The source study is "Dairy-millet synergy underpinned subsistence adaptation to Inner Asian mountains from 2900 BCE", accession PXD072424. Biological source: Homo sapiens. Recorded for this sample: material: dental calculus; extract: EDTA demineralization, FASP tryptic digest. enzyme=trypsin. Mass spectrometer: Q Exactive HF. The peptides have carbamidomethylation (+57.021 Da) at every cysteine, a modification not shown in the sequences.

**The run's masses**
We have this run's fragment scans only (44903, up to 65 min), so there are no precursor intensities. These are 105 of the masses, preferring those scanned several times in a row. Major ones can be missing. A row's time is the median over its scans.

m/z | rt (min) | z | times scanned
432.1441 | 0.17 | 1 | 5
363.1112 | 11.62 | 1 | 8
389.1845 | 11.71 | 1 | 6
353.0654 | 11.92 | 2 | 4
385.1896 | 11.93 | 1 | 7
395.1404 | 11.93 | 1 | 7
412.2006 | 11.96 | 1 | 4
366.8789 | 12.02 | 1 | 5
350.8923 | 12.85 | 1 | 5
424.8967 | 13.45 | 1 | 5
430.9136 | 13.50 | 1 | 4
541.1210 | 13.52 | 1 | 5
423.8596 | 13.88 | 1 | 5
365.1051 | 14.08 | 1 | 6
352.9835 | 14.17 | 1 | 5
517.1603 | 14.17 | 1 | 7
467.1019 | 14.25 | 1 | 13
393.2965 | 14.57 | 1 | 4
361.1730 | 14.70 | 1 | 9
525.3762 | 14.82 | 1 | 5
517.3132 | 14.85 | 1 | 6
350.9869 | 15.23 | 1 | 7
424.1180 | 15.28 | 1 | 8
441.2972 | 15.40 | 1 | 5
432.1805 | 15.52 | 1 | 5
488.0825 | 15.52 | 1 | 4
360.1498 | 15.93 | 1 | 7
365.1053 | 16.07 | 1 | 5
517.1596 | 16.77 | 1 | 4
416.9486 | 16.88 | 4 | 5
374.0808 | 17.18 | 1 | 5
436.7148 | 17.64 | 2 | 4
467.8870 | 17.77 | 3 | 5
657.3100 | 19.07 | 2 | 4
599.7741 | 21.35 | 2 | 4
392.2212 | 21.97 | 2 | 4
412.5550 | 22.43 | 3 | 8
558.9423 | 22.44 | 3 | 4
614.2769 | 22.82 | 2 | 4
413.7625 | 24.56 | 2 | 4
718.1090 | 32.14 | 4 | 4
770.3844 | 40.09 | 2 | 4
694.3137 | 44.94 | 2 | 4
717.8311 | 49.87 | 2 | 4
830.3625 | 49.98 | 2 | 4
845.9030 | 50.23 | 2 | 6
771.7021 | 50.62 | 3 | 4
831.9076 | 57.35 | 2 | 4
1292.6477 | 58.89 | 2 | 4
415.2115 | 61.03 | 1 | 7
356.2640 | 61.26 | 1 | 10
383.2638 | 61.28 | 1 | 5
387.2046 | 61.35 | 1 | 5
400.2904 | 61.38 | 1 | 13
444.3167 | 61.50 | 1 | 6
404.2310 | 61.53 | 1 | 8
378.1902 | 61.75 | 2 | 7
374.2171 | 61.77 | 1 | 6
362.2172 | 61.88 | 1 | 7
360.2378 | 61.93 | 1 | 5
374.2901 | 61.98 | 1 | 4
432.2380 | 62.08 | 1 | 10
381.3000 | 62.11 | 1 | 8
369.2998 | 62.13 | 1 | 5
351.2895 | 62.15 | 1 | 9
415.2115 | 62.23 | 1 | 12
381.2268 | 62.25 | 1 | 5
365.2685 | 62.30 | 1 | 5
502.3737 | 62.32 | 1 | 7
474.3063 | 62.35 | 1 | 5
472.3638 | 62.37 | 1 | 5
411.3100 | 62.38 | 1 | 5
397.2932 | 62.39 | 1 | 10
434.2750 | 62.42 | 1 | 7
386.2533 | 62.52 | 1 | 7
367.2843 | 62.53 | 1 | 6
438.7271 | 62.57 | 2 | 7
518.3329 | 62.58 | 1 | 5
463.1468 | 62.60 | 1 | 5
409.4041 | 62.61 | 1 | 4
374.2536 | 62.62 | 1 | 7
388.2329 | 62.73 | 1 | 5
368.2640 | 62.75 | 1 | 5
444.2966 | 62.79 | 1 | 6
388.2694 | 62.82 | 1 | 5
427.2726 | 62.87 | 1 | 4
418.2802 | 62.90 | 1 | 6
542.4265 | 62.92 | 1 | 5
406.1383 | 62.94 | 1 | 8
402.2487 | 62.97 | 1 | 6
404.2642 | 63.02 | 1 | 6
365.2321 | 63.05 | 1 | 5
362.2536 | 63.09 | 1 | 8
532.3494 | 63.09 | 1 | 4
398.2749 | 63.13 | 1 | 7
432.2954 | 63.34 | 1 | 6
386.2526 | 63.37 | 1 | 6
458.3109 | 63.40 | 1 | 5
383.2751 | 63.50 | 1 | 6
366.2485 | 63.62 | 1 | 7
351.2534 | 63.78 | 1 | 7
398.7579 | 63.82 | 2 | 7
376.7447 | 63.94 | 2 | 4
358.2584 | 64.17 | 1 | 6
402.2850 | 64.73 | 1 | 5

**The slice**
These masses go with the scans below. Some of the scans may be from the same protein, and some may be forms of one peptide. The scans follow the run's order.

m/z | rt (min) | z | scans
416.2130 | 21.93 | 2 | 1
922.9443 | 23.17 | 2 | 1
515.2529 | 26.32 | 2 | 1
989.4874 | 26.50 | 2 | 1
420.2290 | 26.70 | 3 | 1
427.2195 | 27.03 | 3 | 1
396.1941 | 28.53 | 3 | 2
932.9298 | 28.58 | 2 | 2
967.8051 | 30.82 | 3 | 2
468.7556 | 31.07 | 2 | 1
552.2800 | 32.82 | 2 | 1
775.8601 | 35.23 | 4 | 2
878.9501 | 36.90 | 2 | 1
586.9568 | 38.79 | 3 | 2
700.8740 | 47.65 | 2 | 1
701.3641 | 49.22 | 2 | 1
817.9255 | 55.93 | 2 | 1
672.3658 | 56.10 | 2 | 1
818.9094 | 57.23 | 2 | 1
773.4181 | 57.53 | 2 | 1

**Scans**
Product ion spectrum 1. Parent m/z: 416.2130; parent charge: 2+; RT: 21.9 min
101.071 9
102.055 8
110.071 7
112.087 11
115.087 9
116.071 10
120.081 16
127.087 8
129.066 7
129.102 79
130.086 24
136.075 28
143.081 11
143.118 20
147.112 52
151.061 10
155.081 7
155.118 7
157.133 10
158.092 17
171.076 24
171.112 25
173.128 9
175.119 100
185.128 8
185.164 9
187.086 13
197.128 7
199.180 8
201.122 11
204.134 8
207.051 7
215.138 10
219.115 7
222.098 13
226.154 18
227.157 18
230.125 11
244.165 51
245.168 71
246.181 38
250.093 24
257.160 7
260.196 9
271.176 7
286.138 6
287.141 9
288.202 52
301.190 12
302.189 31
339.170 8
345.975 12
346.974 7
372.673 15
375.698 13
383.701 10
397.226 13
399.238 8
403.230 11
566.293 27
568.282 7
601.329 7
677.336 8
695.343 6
Fragment annotation: no assignments
Proposed sequence: none found

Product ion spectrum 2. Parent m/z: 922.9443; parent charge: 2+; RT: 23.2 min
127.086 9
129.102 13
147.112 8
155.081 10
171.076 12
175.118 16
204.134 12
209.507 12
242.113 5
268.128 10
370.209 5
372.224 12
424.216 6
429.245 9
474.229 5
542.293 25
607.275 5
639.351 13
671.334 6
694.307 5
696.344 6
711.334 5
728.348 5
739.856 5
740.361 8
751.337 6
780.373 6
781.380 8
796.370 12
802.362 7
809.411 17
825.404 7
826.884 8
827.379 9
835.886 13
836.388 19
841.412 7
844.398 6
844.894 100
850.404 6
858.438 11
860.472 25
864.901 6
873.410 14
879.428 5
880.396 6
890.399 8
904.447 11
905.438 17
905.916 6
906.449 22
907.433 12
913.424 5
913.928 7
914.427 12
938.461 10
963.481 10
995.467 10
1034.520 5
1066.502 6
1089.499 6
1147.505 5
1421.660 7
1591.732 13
Fragment annotation:
y1: 147.11
y2: 204.13
y4: 372.22
y5: 429.25
y6: 542.29
y9: 825.40
y10: 938.46
y11: 995.47
y12: 1066.50
y16: 1421.66
y16++: 711.33
y17++: 739.86
y18: 1591.73
y18++: 796.37
y19++: 844.89
y20++: 873.41
b5: 424.22
b10: 850.40
b11: 907.43
y19-H2O++: 835.89
y19-NH3++: 836.39
y20-NH3++: 864.90
b11-NH3: 890.40
a2: 129.10
a11: 879.43
precursor-H2O++: 913.93
precursor-NH3++: 914.43
GP-CO internal: 127.09
GP internal: 155.08
P[Oxidation]G internal: 171.08
GPS internal: 242.11
GPP[Oxidation] internal: 268.13
y17++ iso1: 740.36
Proposed sequence: VGPP[Oxidation]GPSGNAGP[Oxidation]P[Oxidation]GP[Oxidation]P[Oxidation]GPAGK
Conf.: 70%
Other contenders: something else, 30%
Protein: Collagen alpha-1(I) chain (COL1A1, P02452), if the peptide is right

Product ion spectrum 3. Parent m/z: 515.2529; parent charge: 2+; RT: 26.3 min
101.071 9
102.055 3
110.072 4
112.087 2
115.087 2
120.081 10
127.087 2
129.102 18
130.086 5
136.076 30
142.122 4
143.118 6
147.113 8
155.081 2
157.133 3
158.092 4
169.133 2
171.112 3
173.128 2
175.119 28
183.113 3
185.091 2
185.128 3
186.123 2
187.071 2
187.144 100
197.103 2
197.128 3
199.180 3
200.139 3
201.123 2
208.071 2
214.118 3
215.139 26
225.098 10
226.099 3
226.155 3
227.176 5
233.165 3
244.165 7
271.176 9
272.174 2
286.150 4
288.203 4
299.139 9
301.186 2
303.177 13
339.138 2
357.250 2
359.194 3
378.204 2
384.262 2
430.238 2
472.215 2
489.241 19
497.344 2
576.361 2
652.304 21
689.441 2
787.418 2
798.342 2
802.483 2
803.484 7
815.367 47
Fragment annotation:
y1: 175.12
y2: 303.18
y4: 489.24
y5: 652.30
y6: 815.37
b2: 215.14
b3: 378.20
y1-NH3: 158.09
y2-NH3: 286.15
y4-NH3: 472.22
y6-NH3: 798.34
b2-H2O: 197.13
a2: 187.14
GE internal: 187.07
imm. Q: 101.07
imm. E: 102.06
imm. R-NH3: 112.09
imm. Y: 136.08
Proposed sequence: TIYYGEQR
Conf.: 99%
Other contenders: none in contention
Protein: Osteomodulin (OMD, Q99983)

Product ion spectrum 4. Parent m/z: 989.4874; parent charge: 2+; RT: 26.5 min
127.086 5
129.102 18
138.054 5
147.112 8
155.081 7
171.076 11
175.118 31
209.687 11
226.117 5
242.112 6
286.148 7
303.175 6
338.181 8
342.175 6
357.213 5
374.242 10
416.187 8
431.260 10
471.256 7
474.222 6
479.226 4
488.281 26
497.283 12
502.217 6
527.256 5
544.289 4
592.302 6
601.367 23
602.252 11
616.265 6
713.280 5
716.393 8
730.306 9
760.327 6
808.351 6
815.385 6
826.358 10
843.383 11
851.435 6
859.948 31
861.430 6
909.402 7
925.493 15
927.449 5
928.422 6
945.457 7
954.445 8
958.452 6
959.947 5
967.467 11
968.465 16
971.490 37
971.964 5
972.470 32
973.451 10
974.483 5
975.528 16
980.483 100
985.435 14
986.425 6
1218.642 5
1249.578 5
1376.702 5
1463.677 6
Fragment annotation:
y1: 175.12
y3: 303.18
y11++: 497.28
y14: 1218.64
y16: 1376.70
y19++: 859.95
b4: 416.19
b6: 602.25
b8: 760.33
b10: 928.42
b11: 985.44
b17: 1463.68
y3-NH3: 286.15
y19-NH3++: 851.44
precursor-H2O++: 980.48
GPA internal: 226.12
Proposed sequence: SGDRGETGPAGPAGPVGP[Oxidation]VGAR
Conf.: 30%
Other contenders: something else, 70%
Protein: Collagen alpha-1(I) chain (COL1A1, P02452), if the peptide is right

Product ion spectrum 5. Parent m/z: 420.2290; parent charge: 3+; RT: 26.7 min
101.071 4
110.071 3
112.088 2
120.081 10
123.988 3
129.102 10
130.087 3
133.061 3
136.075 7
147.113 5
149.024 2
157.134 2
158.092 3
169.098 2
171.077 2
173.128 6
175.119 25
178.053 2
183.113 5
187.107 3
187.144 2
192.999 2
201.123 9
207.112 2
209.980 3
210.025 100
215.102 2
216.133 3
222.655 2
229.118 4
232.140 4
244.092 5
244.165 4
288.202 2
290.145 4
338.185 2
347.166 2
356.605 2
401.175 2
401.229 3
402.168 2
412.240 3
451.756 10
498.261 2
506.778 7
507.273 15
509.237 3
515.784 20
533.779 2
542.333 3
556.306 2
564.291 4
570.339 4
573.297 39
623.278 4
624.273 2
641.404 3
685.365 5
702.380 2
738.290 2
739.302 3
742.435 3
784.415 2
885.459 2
Fragment annotation:
y1: 175.12
y3++: 222.66
y5: 702.38
y6++: 401.23
y7++: 451.76
y8++: 515.78
y9++: 573.30
b2: 229.12
y1-NH3: 158.09
y5-NH3: 685.37
y8-H2O++: 506.78
y8-NH3++: 507.27
y9-H2O++: 564.29
b9-H2O++: 533.78
a2: 201.12
imm. Q: 101.07
imm. R-NH3: 112.09
Proposed sequence: IDQTVEELRR
Conf.: 99%
Other contenders: none in contention
Protein: Apolipoprotein A-IV (APOA4, P06727)

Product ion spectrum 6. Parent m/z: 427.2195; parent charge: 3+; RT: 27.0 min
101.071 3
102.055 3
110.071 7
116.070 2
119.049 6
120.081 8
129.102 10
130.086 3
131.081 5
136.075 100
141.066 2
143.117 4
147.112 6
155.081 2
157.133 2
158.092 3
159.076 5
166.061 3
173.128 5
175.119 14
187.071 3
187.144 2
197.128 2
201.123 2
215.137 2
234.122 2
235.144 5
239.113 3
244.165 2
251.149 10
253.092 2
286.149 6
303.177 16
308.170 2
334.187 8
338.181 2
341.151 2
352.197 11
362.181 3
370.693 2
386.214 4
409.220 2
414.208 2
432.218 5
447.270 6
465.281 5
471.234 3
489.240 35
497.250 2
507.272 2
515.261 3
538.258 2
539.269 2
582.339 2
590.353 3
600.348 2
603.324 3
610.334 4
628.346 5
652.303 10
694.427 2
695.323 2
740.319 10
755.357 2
Relative to scan 3, this peptide measures about 250.15 Da heavier. Shared peaks include scan 3's y1, y2, y4 and y5. Shifted by that mass: that scan's b2 to 465.28 (b4 here), b3 to 628.35 (b5 here).
Fragment annotation:
y1: 175.12
y2: 303.18
y3: 432.22
y4: 489.24
y5: 652.30
b2: 251.15
b3: 352.20
b4: 465.28
b5: 628.35
y1-NH3: 158.09
y2-NH3: 286.15
y3-H2O: 414.21
y4-H2O: 471.23
b3-H2O: 334.19
b4-H2O: 447.27
b5-H2O: 610.33
a5: 600.35
GE-CO internal: 159.08
GE internal: 187.07
TI-CO internal: 187.14
TI-H2O internal: 197.13
TI internal: 215.14
HT internal: 239.11
HTIY internal: 515.26
imm. Q: 101.07
imm. E: 102.06
imm. H: 110.07
imm. Y: 136.08
Proposed sequence: IHTIYYGEQR
Conf.: 99%
Other contenders: none in contention
Protein: Osteomodulin (OMD, Q99983)

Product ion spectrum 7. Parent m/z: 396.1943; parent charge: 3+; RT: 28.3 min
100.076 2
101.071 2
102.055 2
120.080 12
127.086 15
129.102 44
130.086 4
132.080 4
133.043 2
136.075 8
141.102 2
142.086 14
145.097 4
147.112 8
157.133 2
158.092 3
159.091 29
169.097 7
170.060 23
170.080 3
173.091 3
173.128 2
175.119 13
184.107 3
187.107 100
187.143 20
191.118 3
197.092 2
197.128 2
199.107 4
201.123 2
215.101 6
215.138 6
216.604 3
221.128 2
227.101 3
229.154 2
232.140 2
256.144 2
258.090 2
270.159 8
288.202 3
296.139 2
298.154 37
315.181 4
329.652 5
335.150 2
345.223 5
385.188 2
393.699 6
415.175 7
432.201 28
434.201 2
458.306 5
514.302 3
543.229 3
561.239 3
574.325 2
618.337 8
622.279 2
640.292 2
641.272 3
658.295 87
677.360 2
Fragment annotation:
y1: 175.12
y2: 335.15
y3: 432.20
y3++: 216.60
y4: 561.24
y5: 658.30
y5++: 329.65
y6++: 393.70
b2: 215.10
y1-NH3: 158.09
y3-NH3: 415.18
y4-H2O: 543.23
y5-H2O: 640.29
y5-NH3: 641.27
y6-NH3++: 385.19
b2-H2O: 197.09
a2: 187.11
PE-CO internal: 199.11
PE internal: 227.10
PC internal: 258.09
WK internal: 315.18
imm. E: 102.06
imm. C(cam): 133.04
imm. W: 159.09
Proposed sequence: DVWKPEPCR
Conf.: 99%
Other contenders: none in contention
Protein: Collagen alpha-1(I) chain (COL1A1, P02452) (or a close relative)

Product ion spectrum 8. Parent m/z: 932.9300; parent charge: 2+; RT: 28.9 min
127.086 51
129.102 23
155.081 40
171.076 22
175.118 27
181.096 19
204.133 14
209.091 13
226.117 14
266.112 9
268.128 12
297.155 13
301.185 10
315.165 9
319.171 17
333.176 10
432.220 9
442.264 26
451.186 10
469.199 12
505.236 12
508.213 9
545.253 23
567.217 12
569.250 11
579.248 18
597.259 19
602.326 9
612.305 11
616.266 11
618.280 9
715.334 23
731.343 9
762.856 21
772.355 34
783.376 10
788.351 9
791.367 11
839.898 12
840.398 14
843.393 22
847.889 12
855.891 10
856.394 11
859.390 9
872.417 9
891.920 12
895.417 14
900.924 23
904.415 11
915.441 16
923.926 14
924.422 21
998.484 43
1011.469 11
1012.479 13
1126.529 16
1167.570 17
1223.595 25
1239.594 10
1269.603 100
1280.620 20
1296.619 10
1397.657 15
Fragment annotation:
y1: 175.12
y3: 319.17
y5: 505.24
y6: 618.28
y7: 715.33
y8: 772.36
y9: 843.39
y13: 1223.60
y13++: 612.31
y14: 1280.62
y16++: 762.86
y17++: 791.37
y18++: 847.89
y19++: 904.42
b2: 171.08
y19-CH4SO++: 872.42
b3-H2O: 266.11
b6-H2O: 567.22
b9-CH4SO: 788.35
b15-CH4SO: 1296.62
precursor-CH4SO++: 900.92
precursor-H2O++: 923.93
AGP internal: 226.12
P[Oxidation]GP internal: 268.13
precursor-H2O++ iso1: 924.42
Proposed sequence: GP[Oxidation]P[Oxidation]GPM[Oxidation]GPP[Oxidation]GLAGPP[Oxidation]GESGR
Conf.: 55%
Other contenders: GP[Oxidation]P[Oxidation]GP[Oxidation]MGPP[Oxidation]GLAGPP[Oxidation]GESGR, 20%; something else, 25%
Positional isomers that this scan does not fully resolve.
Protein: Collagen alpha-1(I) chain (COL1A1, P02452), if the peptide is right

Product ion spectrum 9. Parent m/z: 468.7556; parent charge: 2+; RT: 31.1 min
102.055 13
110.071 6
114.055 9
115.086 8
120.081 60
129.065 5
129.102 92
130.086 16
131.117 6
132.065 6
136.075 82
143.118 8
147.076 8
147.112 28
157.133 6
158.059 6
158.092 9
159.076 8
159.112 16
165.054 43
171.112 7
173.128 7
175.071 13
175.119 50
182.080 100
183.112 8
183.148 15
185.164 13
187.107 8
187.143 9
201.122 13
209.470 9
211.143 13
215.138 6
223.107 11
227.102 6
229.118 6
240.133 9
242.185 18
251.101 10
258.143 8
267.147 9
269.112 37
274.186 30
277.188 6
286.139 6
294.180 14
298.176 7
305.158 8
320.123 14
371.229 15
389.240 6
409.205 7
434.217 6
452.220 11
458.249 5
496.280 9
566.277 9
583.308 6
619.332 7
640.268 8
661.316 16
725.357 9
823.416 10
Fragment annotation:
y1: 182.08
y2: 269.11
y5: 566.28
y7: 823.42
b2: 242.19
b3: 371.23
y2-H2O: 251.10
PIS internal: 298.18
imm. E: 102.06
imm. Y: 136.08
Proposed sequence: LKEPISSY
Conf.: 95%
Other contenders: none in contention
Protein: Osteomodulin (OMD, Q99983)

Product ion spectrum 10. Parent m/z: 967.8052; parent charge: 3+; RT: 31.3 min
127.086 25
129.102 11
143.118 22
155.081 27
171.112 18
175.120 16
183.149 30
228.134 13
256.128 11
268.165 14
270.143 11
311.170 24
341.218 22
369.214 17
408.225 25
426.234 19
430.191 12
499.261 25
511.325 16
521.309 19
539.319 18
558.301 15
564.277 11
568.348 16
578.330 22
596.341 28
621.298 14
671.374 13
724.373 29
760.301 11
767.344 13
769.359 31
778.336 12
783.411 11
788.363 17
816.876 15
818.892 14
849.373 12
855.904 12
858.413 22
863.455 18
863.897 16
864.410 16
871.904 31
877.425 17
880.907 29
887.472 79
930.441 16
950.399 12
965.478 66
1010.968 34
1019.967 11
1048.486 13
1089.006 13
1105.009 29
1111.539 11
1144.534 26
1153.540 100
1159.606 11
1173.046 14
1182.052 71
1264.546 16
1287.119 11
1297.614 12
Fragment annotation: no assignments
Proposed sequence: no confident match

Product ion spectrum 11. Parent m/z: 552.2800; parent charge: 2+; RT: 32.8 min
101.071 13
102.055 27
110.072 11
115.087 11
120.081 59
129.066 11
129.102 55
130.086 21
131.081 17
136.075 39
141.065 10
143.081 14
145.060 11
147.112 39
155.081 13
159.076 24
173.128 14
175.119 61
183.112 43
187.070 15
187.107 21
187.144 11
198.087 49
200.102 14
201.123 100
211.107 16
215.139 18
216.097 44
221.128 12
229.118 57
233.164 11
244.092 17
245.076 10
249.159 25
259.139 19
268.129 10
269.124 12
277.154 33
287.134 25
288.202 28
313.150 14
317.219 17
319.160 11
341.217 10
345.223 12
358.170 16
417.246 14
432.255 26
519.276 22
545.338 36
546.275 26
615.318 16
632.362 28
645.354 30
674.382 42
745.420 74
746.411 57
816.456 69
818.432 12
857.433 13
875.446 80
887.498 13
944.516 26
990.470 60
Fragment annotation:
y1: 175.12
y2: 288.20
y3: 417.25
y5: 645.35
y7: 875.45
y8: 990.47
b2: 229.12
y7-H2O: 857.43
b2-H2O: 211.11
a2: 201.12
imm. E: 102.06
Proposed sequence: IDQ[Deamidated]TVEELR
Conf.: 99%
Other contenders: none in contention
Protein: Apolipoprotein A-IV (APOA4, P06727)

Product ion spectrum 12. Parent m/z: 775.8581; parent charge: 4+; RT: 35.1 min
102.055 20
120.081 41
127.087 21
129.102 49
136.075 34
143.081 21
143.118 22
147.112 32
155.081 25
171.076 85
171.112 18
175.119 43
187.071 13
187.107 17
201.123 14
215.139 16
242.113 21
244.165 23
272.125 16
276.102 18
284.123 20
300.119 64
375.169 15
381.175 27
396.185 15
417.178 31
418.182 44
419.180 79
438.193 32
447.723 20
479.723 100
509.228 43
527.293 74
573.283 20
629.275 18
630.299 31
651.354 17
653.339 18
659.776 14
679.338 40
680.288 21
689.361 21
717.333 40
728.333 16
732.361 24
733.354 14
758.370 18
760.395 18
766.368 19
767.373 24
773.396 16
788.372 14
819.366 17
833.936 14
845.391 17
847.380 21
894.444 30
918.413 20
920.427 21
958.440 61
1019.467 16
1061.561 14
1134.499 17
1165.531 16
Fragment annotation:
y1: 175.12
y5: 573.28
y6: 630.30
y7: 717.33
y8: 788.37
y9: 845.39
y10: 958.44
y10++: 479.72
y13++: 629.28
y17++: 819.37
y23++: 1134.50
b2: 171.11
b8: 679.34
y7-CH4SO: 653.34
y10-CH4SO: 894.44
y10-CH4SO++: 447.72
b9-H2O: 758.37
a2: 143.12
P[Oxidation]GA internal: 242.11
PGE internal: 284.12
GEP[Oxidation] internal: 300.12
P[Oxidation]GPP[Oxidation] internal: 381.18
PGP[Oxidation]Q internal: 396.19
imm. E: 102.06
imm. F: 120.08
Proposed sequence: GLP[Oxidation]GPP[Oxidation]GAPGP[Oxidation]QGFQGPPGEP[Oxidation]GEP[Oxidation]GASGPM[Oxidation]GPR
Conf.: 20%
Other contenders: GLP[Oxidation]GP[Oxidation]PGAP[Oxidation]GPQGFQGPPGEP[Oxidation]GEP[Oxidation]GASGPM[Oxidation]GPR, 10%; something else, 70%
Positional isomers that this scan does not fully resolve.
Protein: Collagen alpha-1(I) chain (COL1A1, P02452), if the peptide is right

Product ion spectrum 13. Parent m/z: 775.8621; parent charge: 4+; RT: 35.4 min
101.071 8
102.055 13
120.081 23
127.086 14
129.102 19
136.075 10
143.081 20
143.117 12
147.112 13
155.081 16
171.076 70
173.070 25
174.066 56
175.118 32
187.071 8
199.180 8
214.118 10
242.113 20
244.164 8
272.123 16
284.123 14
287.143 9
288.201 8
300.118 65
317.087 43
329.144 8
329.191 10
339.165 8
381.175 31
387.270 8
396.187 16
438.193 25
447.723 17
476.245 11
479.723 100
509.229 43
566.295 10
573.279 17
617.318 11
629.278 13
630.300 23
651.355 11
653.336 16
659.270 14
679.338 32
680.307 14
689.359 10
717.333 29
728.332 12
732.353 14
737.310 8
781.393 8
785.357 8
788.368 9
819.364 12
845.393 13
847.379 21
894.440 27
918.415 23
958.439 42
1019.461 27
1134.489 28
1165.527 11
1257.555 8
Fragment annotation:
y1: 175.12
y3: 329.19
y5: 573.28
y5++: 287.14
y6: 630.30
y7: 717.33
y8: 788.37
y9: 845.39
y10: 958.44
y10++: 479.72
y13: 1257.56
y13++: 629.28
y17++: 819.36
y23++: 1134.49
b8: 679.34
y7-CH4SO: 653.34
y9-CH4SO: 781.39
y10-CH4SO: 894.44
y10-CH4SO++: 447.72
a2: 143.12
P[Oxidation]GA internal: 242.11
PGE internal: 284.12
GEP[Oxidation] internal: 300.12
P[Oxidation]GAS internal: 329.14
PP[Oxidation]GA internal: 339.17
P[Oxidation]GPP[Oxidation] internal: 381.18
PGP[Oxidation]Q internal: 396.19
imm. Q: 101.07
imm. E: 102.06
imm. F: 120.08
Proposed sequence: GLP[Oxidation]GPP[Oxidation]GAPGP[Oxidation]QGFQGPPGEP[Oxidation]GEP[Oxidation]GASGPM[Oxidation]GPR
Conf.: 20%
Other contenders: GLP[Oxidation]GP[Oxidation]PGAP[Oxidation]GPQGFQGPPGEP[Oxidation]GEP[Oxidation]GASGPM[Oxidation]GPR, 15%; something else, 65%
Positional isomers that this scan does not fully resolve.
Protein: Collagen alpha-1(I) chain (COL1A1, P02452), if the peptide is right

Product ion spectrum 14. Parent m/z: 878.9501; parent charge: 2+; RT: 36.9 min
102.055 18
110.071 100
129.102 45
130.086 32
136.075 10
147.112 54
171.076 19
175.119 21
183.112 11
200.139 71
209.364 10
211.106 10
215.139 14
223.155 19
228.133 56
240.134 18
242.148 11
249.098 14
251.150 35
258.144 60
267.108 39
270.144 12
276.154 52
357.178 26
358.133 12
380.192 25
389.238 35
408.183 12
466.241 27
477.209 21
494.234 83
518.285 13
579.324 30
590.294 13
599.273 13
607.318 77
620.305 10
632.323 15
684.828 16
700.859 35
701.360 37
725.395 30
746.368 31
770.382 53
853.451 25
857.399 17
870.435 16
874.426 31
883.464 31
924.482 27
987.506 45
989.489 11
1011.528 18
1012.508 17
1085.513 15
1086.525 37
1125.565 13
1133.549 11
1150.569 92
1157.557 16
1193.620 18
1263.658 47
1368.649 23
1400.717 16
Fragment annotation:
y1: 147.11
y2: 276.15
y3: 389.24
y4: 518.29
y5: 632.32
y6: 746.37
y7: 874.43
y8: 987.51
y9: 1150.57
y10: 1263.66
y11: 1400.72
y11++: 700.86
b2: 228.13
b3: 357.18
b4: 494.23
b5: 607.32
b6: 770.38
b7: 883.46
b8: 1011.53
b9: 1125.57
b10++: 620.31
b11: 1368.65
b11++: 684.83
y1-H2O: 129.10
y1-NH3: 130.09
y2-H2O: 258.14
y7-NH3: 857.40
y9-NH3: 1133.55
b2-NH3: 211.11
b4-NH3: 477.21
b5-NH3: 590.29
a2: 200.14
a4: 466.24
a5: 579.32
precursor-NH3++: 870.44
HL-CO internal: 223.16
LQ internal: 242.15
EH-H2O internal: 249.10
HL internal: 251.15
EH internal: 267.11
NNE internal: 358.13
LEH internal: 380.19
imm. E: 102.06
imm. H: 110.07
imm. Y: 136.08
y11++ iso1: 701.36
Proposed sequence: NLEHLYLQNNEIEK
Conf.: 99%
Other contenders: none in contention
Protein: Osteomodulin (OMD, Q99983)

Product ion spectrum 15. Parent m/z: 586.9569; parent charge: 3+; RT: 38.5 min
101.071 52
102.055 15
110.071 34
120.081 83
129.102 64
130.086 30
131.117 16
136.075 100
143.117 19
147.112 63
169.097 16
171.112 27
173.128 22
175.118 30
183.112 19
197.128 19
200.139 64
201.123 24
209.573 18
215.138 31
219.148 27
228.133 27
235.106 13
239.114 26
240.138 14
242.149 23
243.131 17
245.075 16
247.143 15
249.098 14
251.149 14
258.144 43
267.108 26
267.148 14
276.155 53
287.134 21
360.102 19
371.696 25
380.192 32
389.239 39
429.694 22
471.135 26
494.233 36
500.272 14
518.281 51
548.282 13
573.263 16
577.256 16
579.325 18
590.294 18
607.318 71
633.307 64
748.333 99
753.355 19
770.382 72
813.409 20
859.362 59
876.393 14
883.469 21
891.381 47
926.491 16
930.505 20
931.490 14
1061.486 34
Relative to scan 14, the neutral mass is about 1.96 Da heavier. The peaks in common include that scan's b4, b5, b6, b7, y1, y2, y3 and y4. Moved by the same mass: scan 14's y6 to 748.33, y7 to 876.39.
Fragment annotation:
y1: 147.11
y2: 276.16
y3: 389.24
y4: 518.28
y5: 633.31
y6: 748.33
y7: 876.39
b2: 228.13
b4: 494.23
b5: 607.32
b6: 770.38
b7: 883.47
y1-H2O: 129.10
y1-NH3: 130.09
y2-H2O: 258.14
y4-H2O: 500.27
y7-NH3: 859.36
y7-H2O++: 429.69
b5-NH3: 590.29
b6-NH3: 753.36
a2: 200.14
a5: 579.33
EH-CO internal: 239.11
LQ internal: 242.15
N[Deamidated]E internal: 245.08
EH-H2O internal: 249.10
HL internal: 251.15
EH internal: 267.11
N[Deamidated]N[Deamidated]E internal: 360.10
LEH internal: 380.19
imm. Q: 101.07
imm. E: 102.06
imm. H: 110.07
imm. Y: 136.08
Proposed sequence: NLEHLYLQN[Deamidated]N[Deamidated]EIEK
Conf.: 99%
Other contenders: none in contention
Protein: Osteomodulin (OMD, Q99983)

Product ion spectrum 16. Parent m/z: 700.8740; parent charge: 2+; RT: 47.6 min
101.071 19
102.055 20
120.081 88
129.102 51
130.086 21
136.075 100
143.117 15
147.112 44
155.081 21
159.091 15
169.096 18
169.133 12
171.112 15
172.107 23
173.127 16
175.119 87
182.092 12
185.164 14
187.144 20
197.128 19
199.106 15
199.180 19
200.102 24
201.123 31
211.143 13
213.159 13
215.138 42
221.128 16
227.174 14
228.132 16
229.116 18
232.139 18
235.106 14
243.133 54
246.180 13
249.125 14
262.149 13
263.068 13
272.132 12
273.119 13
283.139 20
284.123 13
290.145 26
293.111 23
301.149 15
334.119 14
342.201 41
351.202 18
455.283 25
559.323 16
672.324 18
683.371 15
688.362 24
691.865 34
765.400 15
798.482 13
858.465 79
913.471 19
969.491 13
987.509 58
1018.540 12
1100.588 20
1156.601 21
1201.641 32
Fragment annotation:
y1: 175.12
y2: 232.14
y5: 559.32
y6: 688.36
y8: 858.47
y9: 987.51
y10: 1100.59
y11: 1201.64
b2: 200.10
b3: 301.15
y9-H2O: 969.49
b2-H2O: 182.09
b3-H2O: 283.14
b3-NH3: 284.12
a1: 101.07
a2: 172.11
precursor-H2O++: 691.87
imm. E: 102.06
Proposed sequence: QATLEGLQ[Deamidated]EVVGR
Conf.: 99%
Other contenders: none in contention
Protein: EMILIN-1 (EMILIN1, Q9Y6C2)

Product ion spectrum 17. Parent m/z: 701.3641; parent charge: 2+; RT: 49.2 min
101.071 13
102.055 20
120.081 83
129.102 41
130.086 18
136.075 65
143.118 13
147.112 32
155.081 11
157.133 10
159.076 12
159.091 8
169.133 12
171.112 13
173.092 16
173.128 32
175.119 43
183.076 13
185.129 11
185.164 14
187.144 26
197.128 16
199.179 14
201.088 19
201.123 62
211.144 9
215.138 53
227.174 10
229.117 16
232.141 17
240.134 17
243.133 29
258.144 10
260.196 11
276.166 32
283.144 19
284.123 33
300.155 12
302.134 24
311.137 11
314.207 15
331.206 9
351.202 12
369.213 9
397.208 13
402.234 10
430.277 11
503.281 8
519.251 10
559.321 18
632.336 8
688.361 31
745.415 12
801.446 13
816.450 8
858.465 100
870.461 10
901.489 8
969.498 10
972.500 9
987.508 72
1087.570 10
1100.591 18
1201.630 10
Compared with scan 16, this peptide measures about 0.98 Da heavier. Recurring here: that scan's y1, y2, y5, y6, y8, y9, y10 and y11. Moved by the same mass: scan 16's b2 to 201.09, b3 to 302.13.
Fragment annotation:
y1: 175.12
y2: 232.14
y3: 331.21
y4: 430.28
y5: 559.32
y6: 688.36
y7: 801.45
y8: 858.47
y9: 987.51
y10: 1100.59
y11: 1201.63
b2: 201.09
b3: 302.13
y9-H2O: 969.50
b2-H2O: 183.08
b3-H2O: 284.12
b4-H2O: 397.21
a1: 102.06
a2: 173.09
LEG internal: 300.16
Proposed sequence: Q[Deamidated]ATLEGLQ[Deamidated]EVVGR
Conf.: 99%
Other contenders: none in contention
Protein: EMILIN-1 (EMILIN1, Q9Y6C2)

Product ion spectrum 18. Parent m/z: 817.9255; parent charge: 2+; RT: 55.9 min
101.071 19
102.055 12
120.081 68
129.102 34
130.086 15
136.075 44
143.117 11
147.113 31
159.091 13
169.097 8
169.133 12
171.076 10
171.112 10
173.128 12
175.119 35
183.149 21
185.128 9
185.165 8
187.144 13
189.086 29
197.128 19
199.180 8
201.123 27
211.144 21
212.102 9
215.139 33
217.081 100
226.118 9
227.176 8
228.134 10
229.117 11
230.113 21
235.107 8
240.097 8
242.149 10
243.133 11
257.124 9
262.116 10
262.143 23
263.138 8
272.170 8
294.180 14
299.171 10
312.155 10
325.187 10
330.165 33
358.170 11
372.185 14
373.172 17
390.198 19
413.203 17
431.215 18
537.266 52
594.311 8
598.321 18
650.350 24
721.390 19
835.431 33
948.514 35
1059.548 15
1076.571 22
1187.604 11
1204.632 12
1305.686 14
Fragment annotation:
y1: 147.11
y2: 262.14
y3: 390.20
y4: 537.27
y5: 650.35
y6: 721.39
y7: 835.43
y8: 948.51
y9: 1076.57
y10: 1204.63
y11: 1305.69
b2: 217.08
b3: 330.17
b4: 431.22
y1-H2O: 129.10
y1-NH3: 130.09
y3-H2O: 372.19
y3-NH3: 373.17
y9-NH3: 1059.55
y10-NH3: 1187.60
y10-NH3++: 594.31
b3-H2O: 312.16
b4-H2O: 413.20
a2: 189.09
AL internal: 185.13
LT-CO internal: 187.14
LT-H2O internal: 197.13
TQ-H2O internal: 212.10
LT internal: 215.14
LN internal: 228.13
TQ internal: 230.11
QL internal: 242.15
EL internal: 243.13
QQ internal: 257.12
LNA internal: 299.17
TQQ internal: 358.17
imm. Q: 101.07
imm. E: 102.06
imm. F: 120.08
Proposed sequence: SELTQQLNALFQDK
Conf.: 99%
Other contenders: none in contention
Protein: Apolipoprotein A-IV (APOA4, P06727)

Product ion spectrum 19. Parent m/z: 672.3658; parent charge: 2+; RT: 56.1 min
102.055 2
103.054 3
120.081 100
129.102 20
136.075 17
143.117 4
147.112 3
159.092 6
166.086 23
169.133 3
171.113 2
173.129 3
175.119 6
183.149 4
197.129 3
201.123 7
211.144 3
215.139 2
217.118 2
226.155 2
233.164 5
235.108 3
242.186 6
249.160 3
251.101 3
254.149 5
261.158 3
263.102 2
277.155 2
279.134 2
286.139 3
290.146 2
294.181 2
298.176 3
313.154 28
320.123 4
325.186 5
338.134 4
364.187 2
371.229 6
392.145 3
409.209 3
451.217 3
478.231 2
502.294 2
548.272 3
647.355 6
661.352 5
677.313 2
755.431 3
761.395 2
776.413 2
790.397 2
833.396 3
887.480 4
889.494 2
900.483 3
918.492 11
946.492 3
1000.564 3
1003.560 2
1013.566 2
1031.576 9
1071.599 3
Fragment annotation:
y1: 166.09
y2: 313.15
b2: 242.19
b3: 371.23
b7: 755.43
b8: 918.49
b9: 1031.58
b8-H2O: 900.48
b9-H2O: 1013.57
IS-CO internal: 173.13
PI-CO internal: 183.15
IS internal: 201.12
PI internal: 211.14
IF-CO internal: 233.16
YI-CO internal: 249.16
SY internal: 251.10
IF internal: 261.16
YI internal: 277.16
PIS internal: 298.18
SSY-H2O internal: 320.12
SSY internal: 338.13
SYI internal: 364.19
ISSY internal: 451.22
PISSY internal: 548.27
PISSYI internal: 661.35
imm. E: 102.06
imm. F: 120.08
imm. Y: 136.08
Proposed sequence: LKEPISSYIFF
Conf.: 99%
Other contenders: none in contention
Protein: Osteomodulin (OMD, Q99983)

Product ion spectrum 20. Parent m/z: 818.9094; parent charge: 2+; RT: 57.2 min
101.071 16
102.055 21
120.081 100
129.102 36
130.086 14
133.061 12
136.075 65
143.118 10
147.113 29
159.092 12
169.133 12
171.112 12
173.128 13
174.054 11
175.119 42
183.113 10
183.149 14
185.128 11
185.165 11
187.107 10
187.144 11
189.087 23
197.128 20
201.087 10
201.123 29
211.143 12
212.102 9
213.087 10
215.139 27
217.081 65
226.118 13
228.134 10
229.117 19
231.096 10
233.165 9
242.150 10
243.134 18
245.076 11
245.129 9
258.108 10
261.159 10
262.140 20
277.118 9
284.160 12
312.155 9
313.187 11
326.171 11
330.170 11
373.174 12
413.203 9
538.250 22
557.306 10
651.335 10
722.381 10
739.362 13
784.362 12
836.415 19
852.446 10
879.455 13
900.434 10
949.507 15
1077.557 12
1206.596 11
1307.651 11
Against scan 18, this peptide measures about 1.97 Da heavier. The peaks in common include scan 18's b2, b3, y1 and y2. Moved by the same mass: scan 18's y10 to 1206.60, y11 to 1307.65.
Fragment annotation:
y1: 147.11
y2: 262.14
y4: 538.25
y5: 651.34
y6: 722.38
y7: 836.42
y8: 949.51
y9: 1077.56
y10: 1206.60
y11: 1307.65
b2: 217.08
b3: 330.17
y1-H2O: 129.10
y1-NH3: 130.09
y3-H2O: 373.17
b3-H2O: 312.16
b4-H2O: 413.20
b7-NH3: 784.36
a2: 189.09
imm. Q: 101.07
imm. E: 102.06
imm. F: 120.08
Proposed sequence: SELTQ[Deamidated]QLNALFQ[Deamidated]DK
Conf.: 98%
Other contenders: none in contention
Protein: Apolipoprotein A-IV (APOA4, P06727)

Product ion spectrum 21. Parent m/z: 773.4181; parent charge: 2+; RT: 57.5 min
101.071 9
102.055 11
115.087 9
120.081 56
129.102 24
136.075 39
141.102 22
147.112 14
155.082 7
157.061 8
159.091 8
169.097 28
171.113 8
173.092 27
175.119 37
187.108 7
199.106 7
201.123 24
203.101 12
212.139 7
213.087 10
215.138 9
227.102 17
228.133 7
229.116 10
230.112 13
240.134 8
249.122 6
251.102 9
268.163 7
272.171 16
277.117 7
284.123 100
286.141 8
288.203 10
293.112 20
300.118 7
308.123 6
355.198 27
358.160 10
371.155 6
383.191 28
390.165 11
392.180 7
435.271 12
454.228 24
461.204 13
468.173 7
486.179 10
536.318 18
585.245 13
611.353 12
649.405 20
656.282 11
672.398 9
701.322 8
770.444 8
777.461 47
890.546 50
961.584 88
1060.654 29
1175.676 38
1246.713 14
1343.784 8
Fragment annotation:
y1: 175.12
y2: 288.20
y3: 435.27
y4: 536.32
y5: 649.41
y6: 777.46
y7: 890.55
y8: 961.58
y9: 1060.65
y10: 1175.68
y11: 1246.71
y12: 1343.78
b3: 300.12
b4: 371.16
b5: 486.18
b6: 585.25
b7: 656.28
b5-H2O: 468.17
PA-CO internal: 141.10
PA internal: 169.10
VA internal: 171.11
DP internal: 213.09
LT internal: 215.14
TF internal: 249.12
DPA internal: 284.12
ADV internal: 286.14
PADV internal: 383.19
PADVA internal: 454.23
imm. Q: 101.07
imm. F: 120.08
Proposed sequence: SDPADVAIQLTFLR
Conf.: 99%
Other contenders: none in contention
Protein: Collagen alpha-1(I) chain (COL1A1, P02452)

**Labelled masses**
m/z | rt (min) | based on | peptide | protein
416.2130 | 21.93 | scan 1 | unlabelled | -
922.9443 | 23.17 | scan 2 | VGPP[Oxidation]GPSGNAGP[Oxidation]P[Oxidation]GP[Oxidation]P[Oxidation]GPAGK (uncertain) | COL1A1, if the peptide is right
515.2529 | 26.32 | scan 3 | TIYYGEQR | OMD
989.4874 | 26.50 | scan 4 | SGDRGETGPAGPAGPVGP[Oxidation]VGAR (only a guess) | COL1A1, if the peptide is right
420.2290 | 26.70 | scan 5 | IDQTVEELRR | APOA4
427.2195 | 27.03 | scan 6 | IHTIYYGEQR | OMD
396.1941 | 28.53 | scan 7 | DVWKPEPCR | COL1A1 (or a close relative)
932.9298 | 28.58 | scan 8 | GP[Oxidation]P[Oxidation]GPM[Oxidation]GPP[Oxidation]GLAGPP[Oxidation]GESGR (uncertain) | COL1A1, if the peptide is right
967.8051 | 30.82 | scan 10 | unlabelled | -
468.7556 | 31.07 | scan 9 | LKEPISSY | OMD
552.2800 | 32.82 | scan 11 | IDQ[Deamidated]TVEELR | APOA4
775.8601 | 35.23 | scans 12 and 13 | GLP[Oxidation]GPP[Oxidation]GAPGP[Oxidation]QGFQGPPGEP[Oxidation]GEP[Oxidation]GASGPM[Oxidation]GPR (only a guess) | COL1A1, if the peptide is right
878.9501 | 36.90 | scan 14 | NLEHLYLQNNEIEK | OMD
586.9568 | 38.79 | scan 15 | NLEHLYLQN[Deamidated]N[Deamidated]EIEK | OMD
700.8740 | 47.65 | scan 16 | QATLEGLQ[Deamidated]EVVGR | EMILIN1
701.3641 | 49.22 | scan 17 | Q[Deamidated]ATLEGLQ[Deamidated]EVVGR | EMILIN1
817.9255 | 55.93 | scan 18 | SELTQQLNALFQDK | APOA4
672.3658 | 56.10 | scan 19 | LKEPISSYIFF | OMD
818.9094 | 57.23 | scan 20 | SELTQ[Deamidated]QLNALFQ[Deamidated]DK | APOA4
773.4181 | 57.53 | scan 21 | SDPADVAIQLTFLR | COL1A1

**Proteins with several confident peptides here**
- Scans 3, 6, 9, 14, 15 and 19: 5 peptides of Osteomodulin (OMD, Q99983). These scans cover residues 301-314, 342-352 and 357-366 of its 421 residues.
- Scans 5, 11, 18 and 20: 3 peptides of Apolipoprotein A-IV (APOA4, P06727). These scans cover residues 52-65 and 212-221 of its 396 residues.
- Scans 7 and 21: 2 peptides of Collagen alpha-1(I) chain (COL1A1, P02452). These scans cover residues 51-59 and 1343-1356 of its 1464 residues. 1 of the peptides could also come from a close relative. Scans 2, 4, 8, 12 and 13 may belong here too.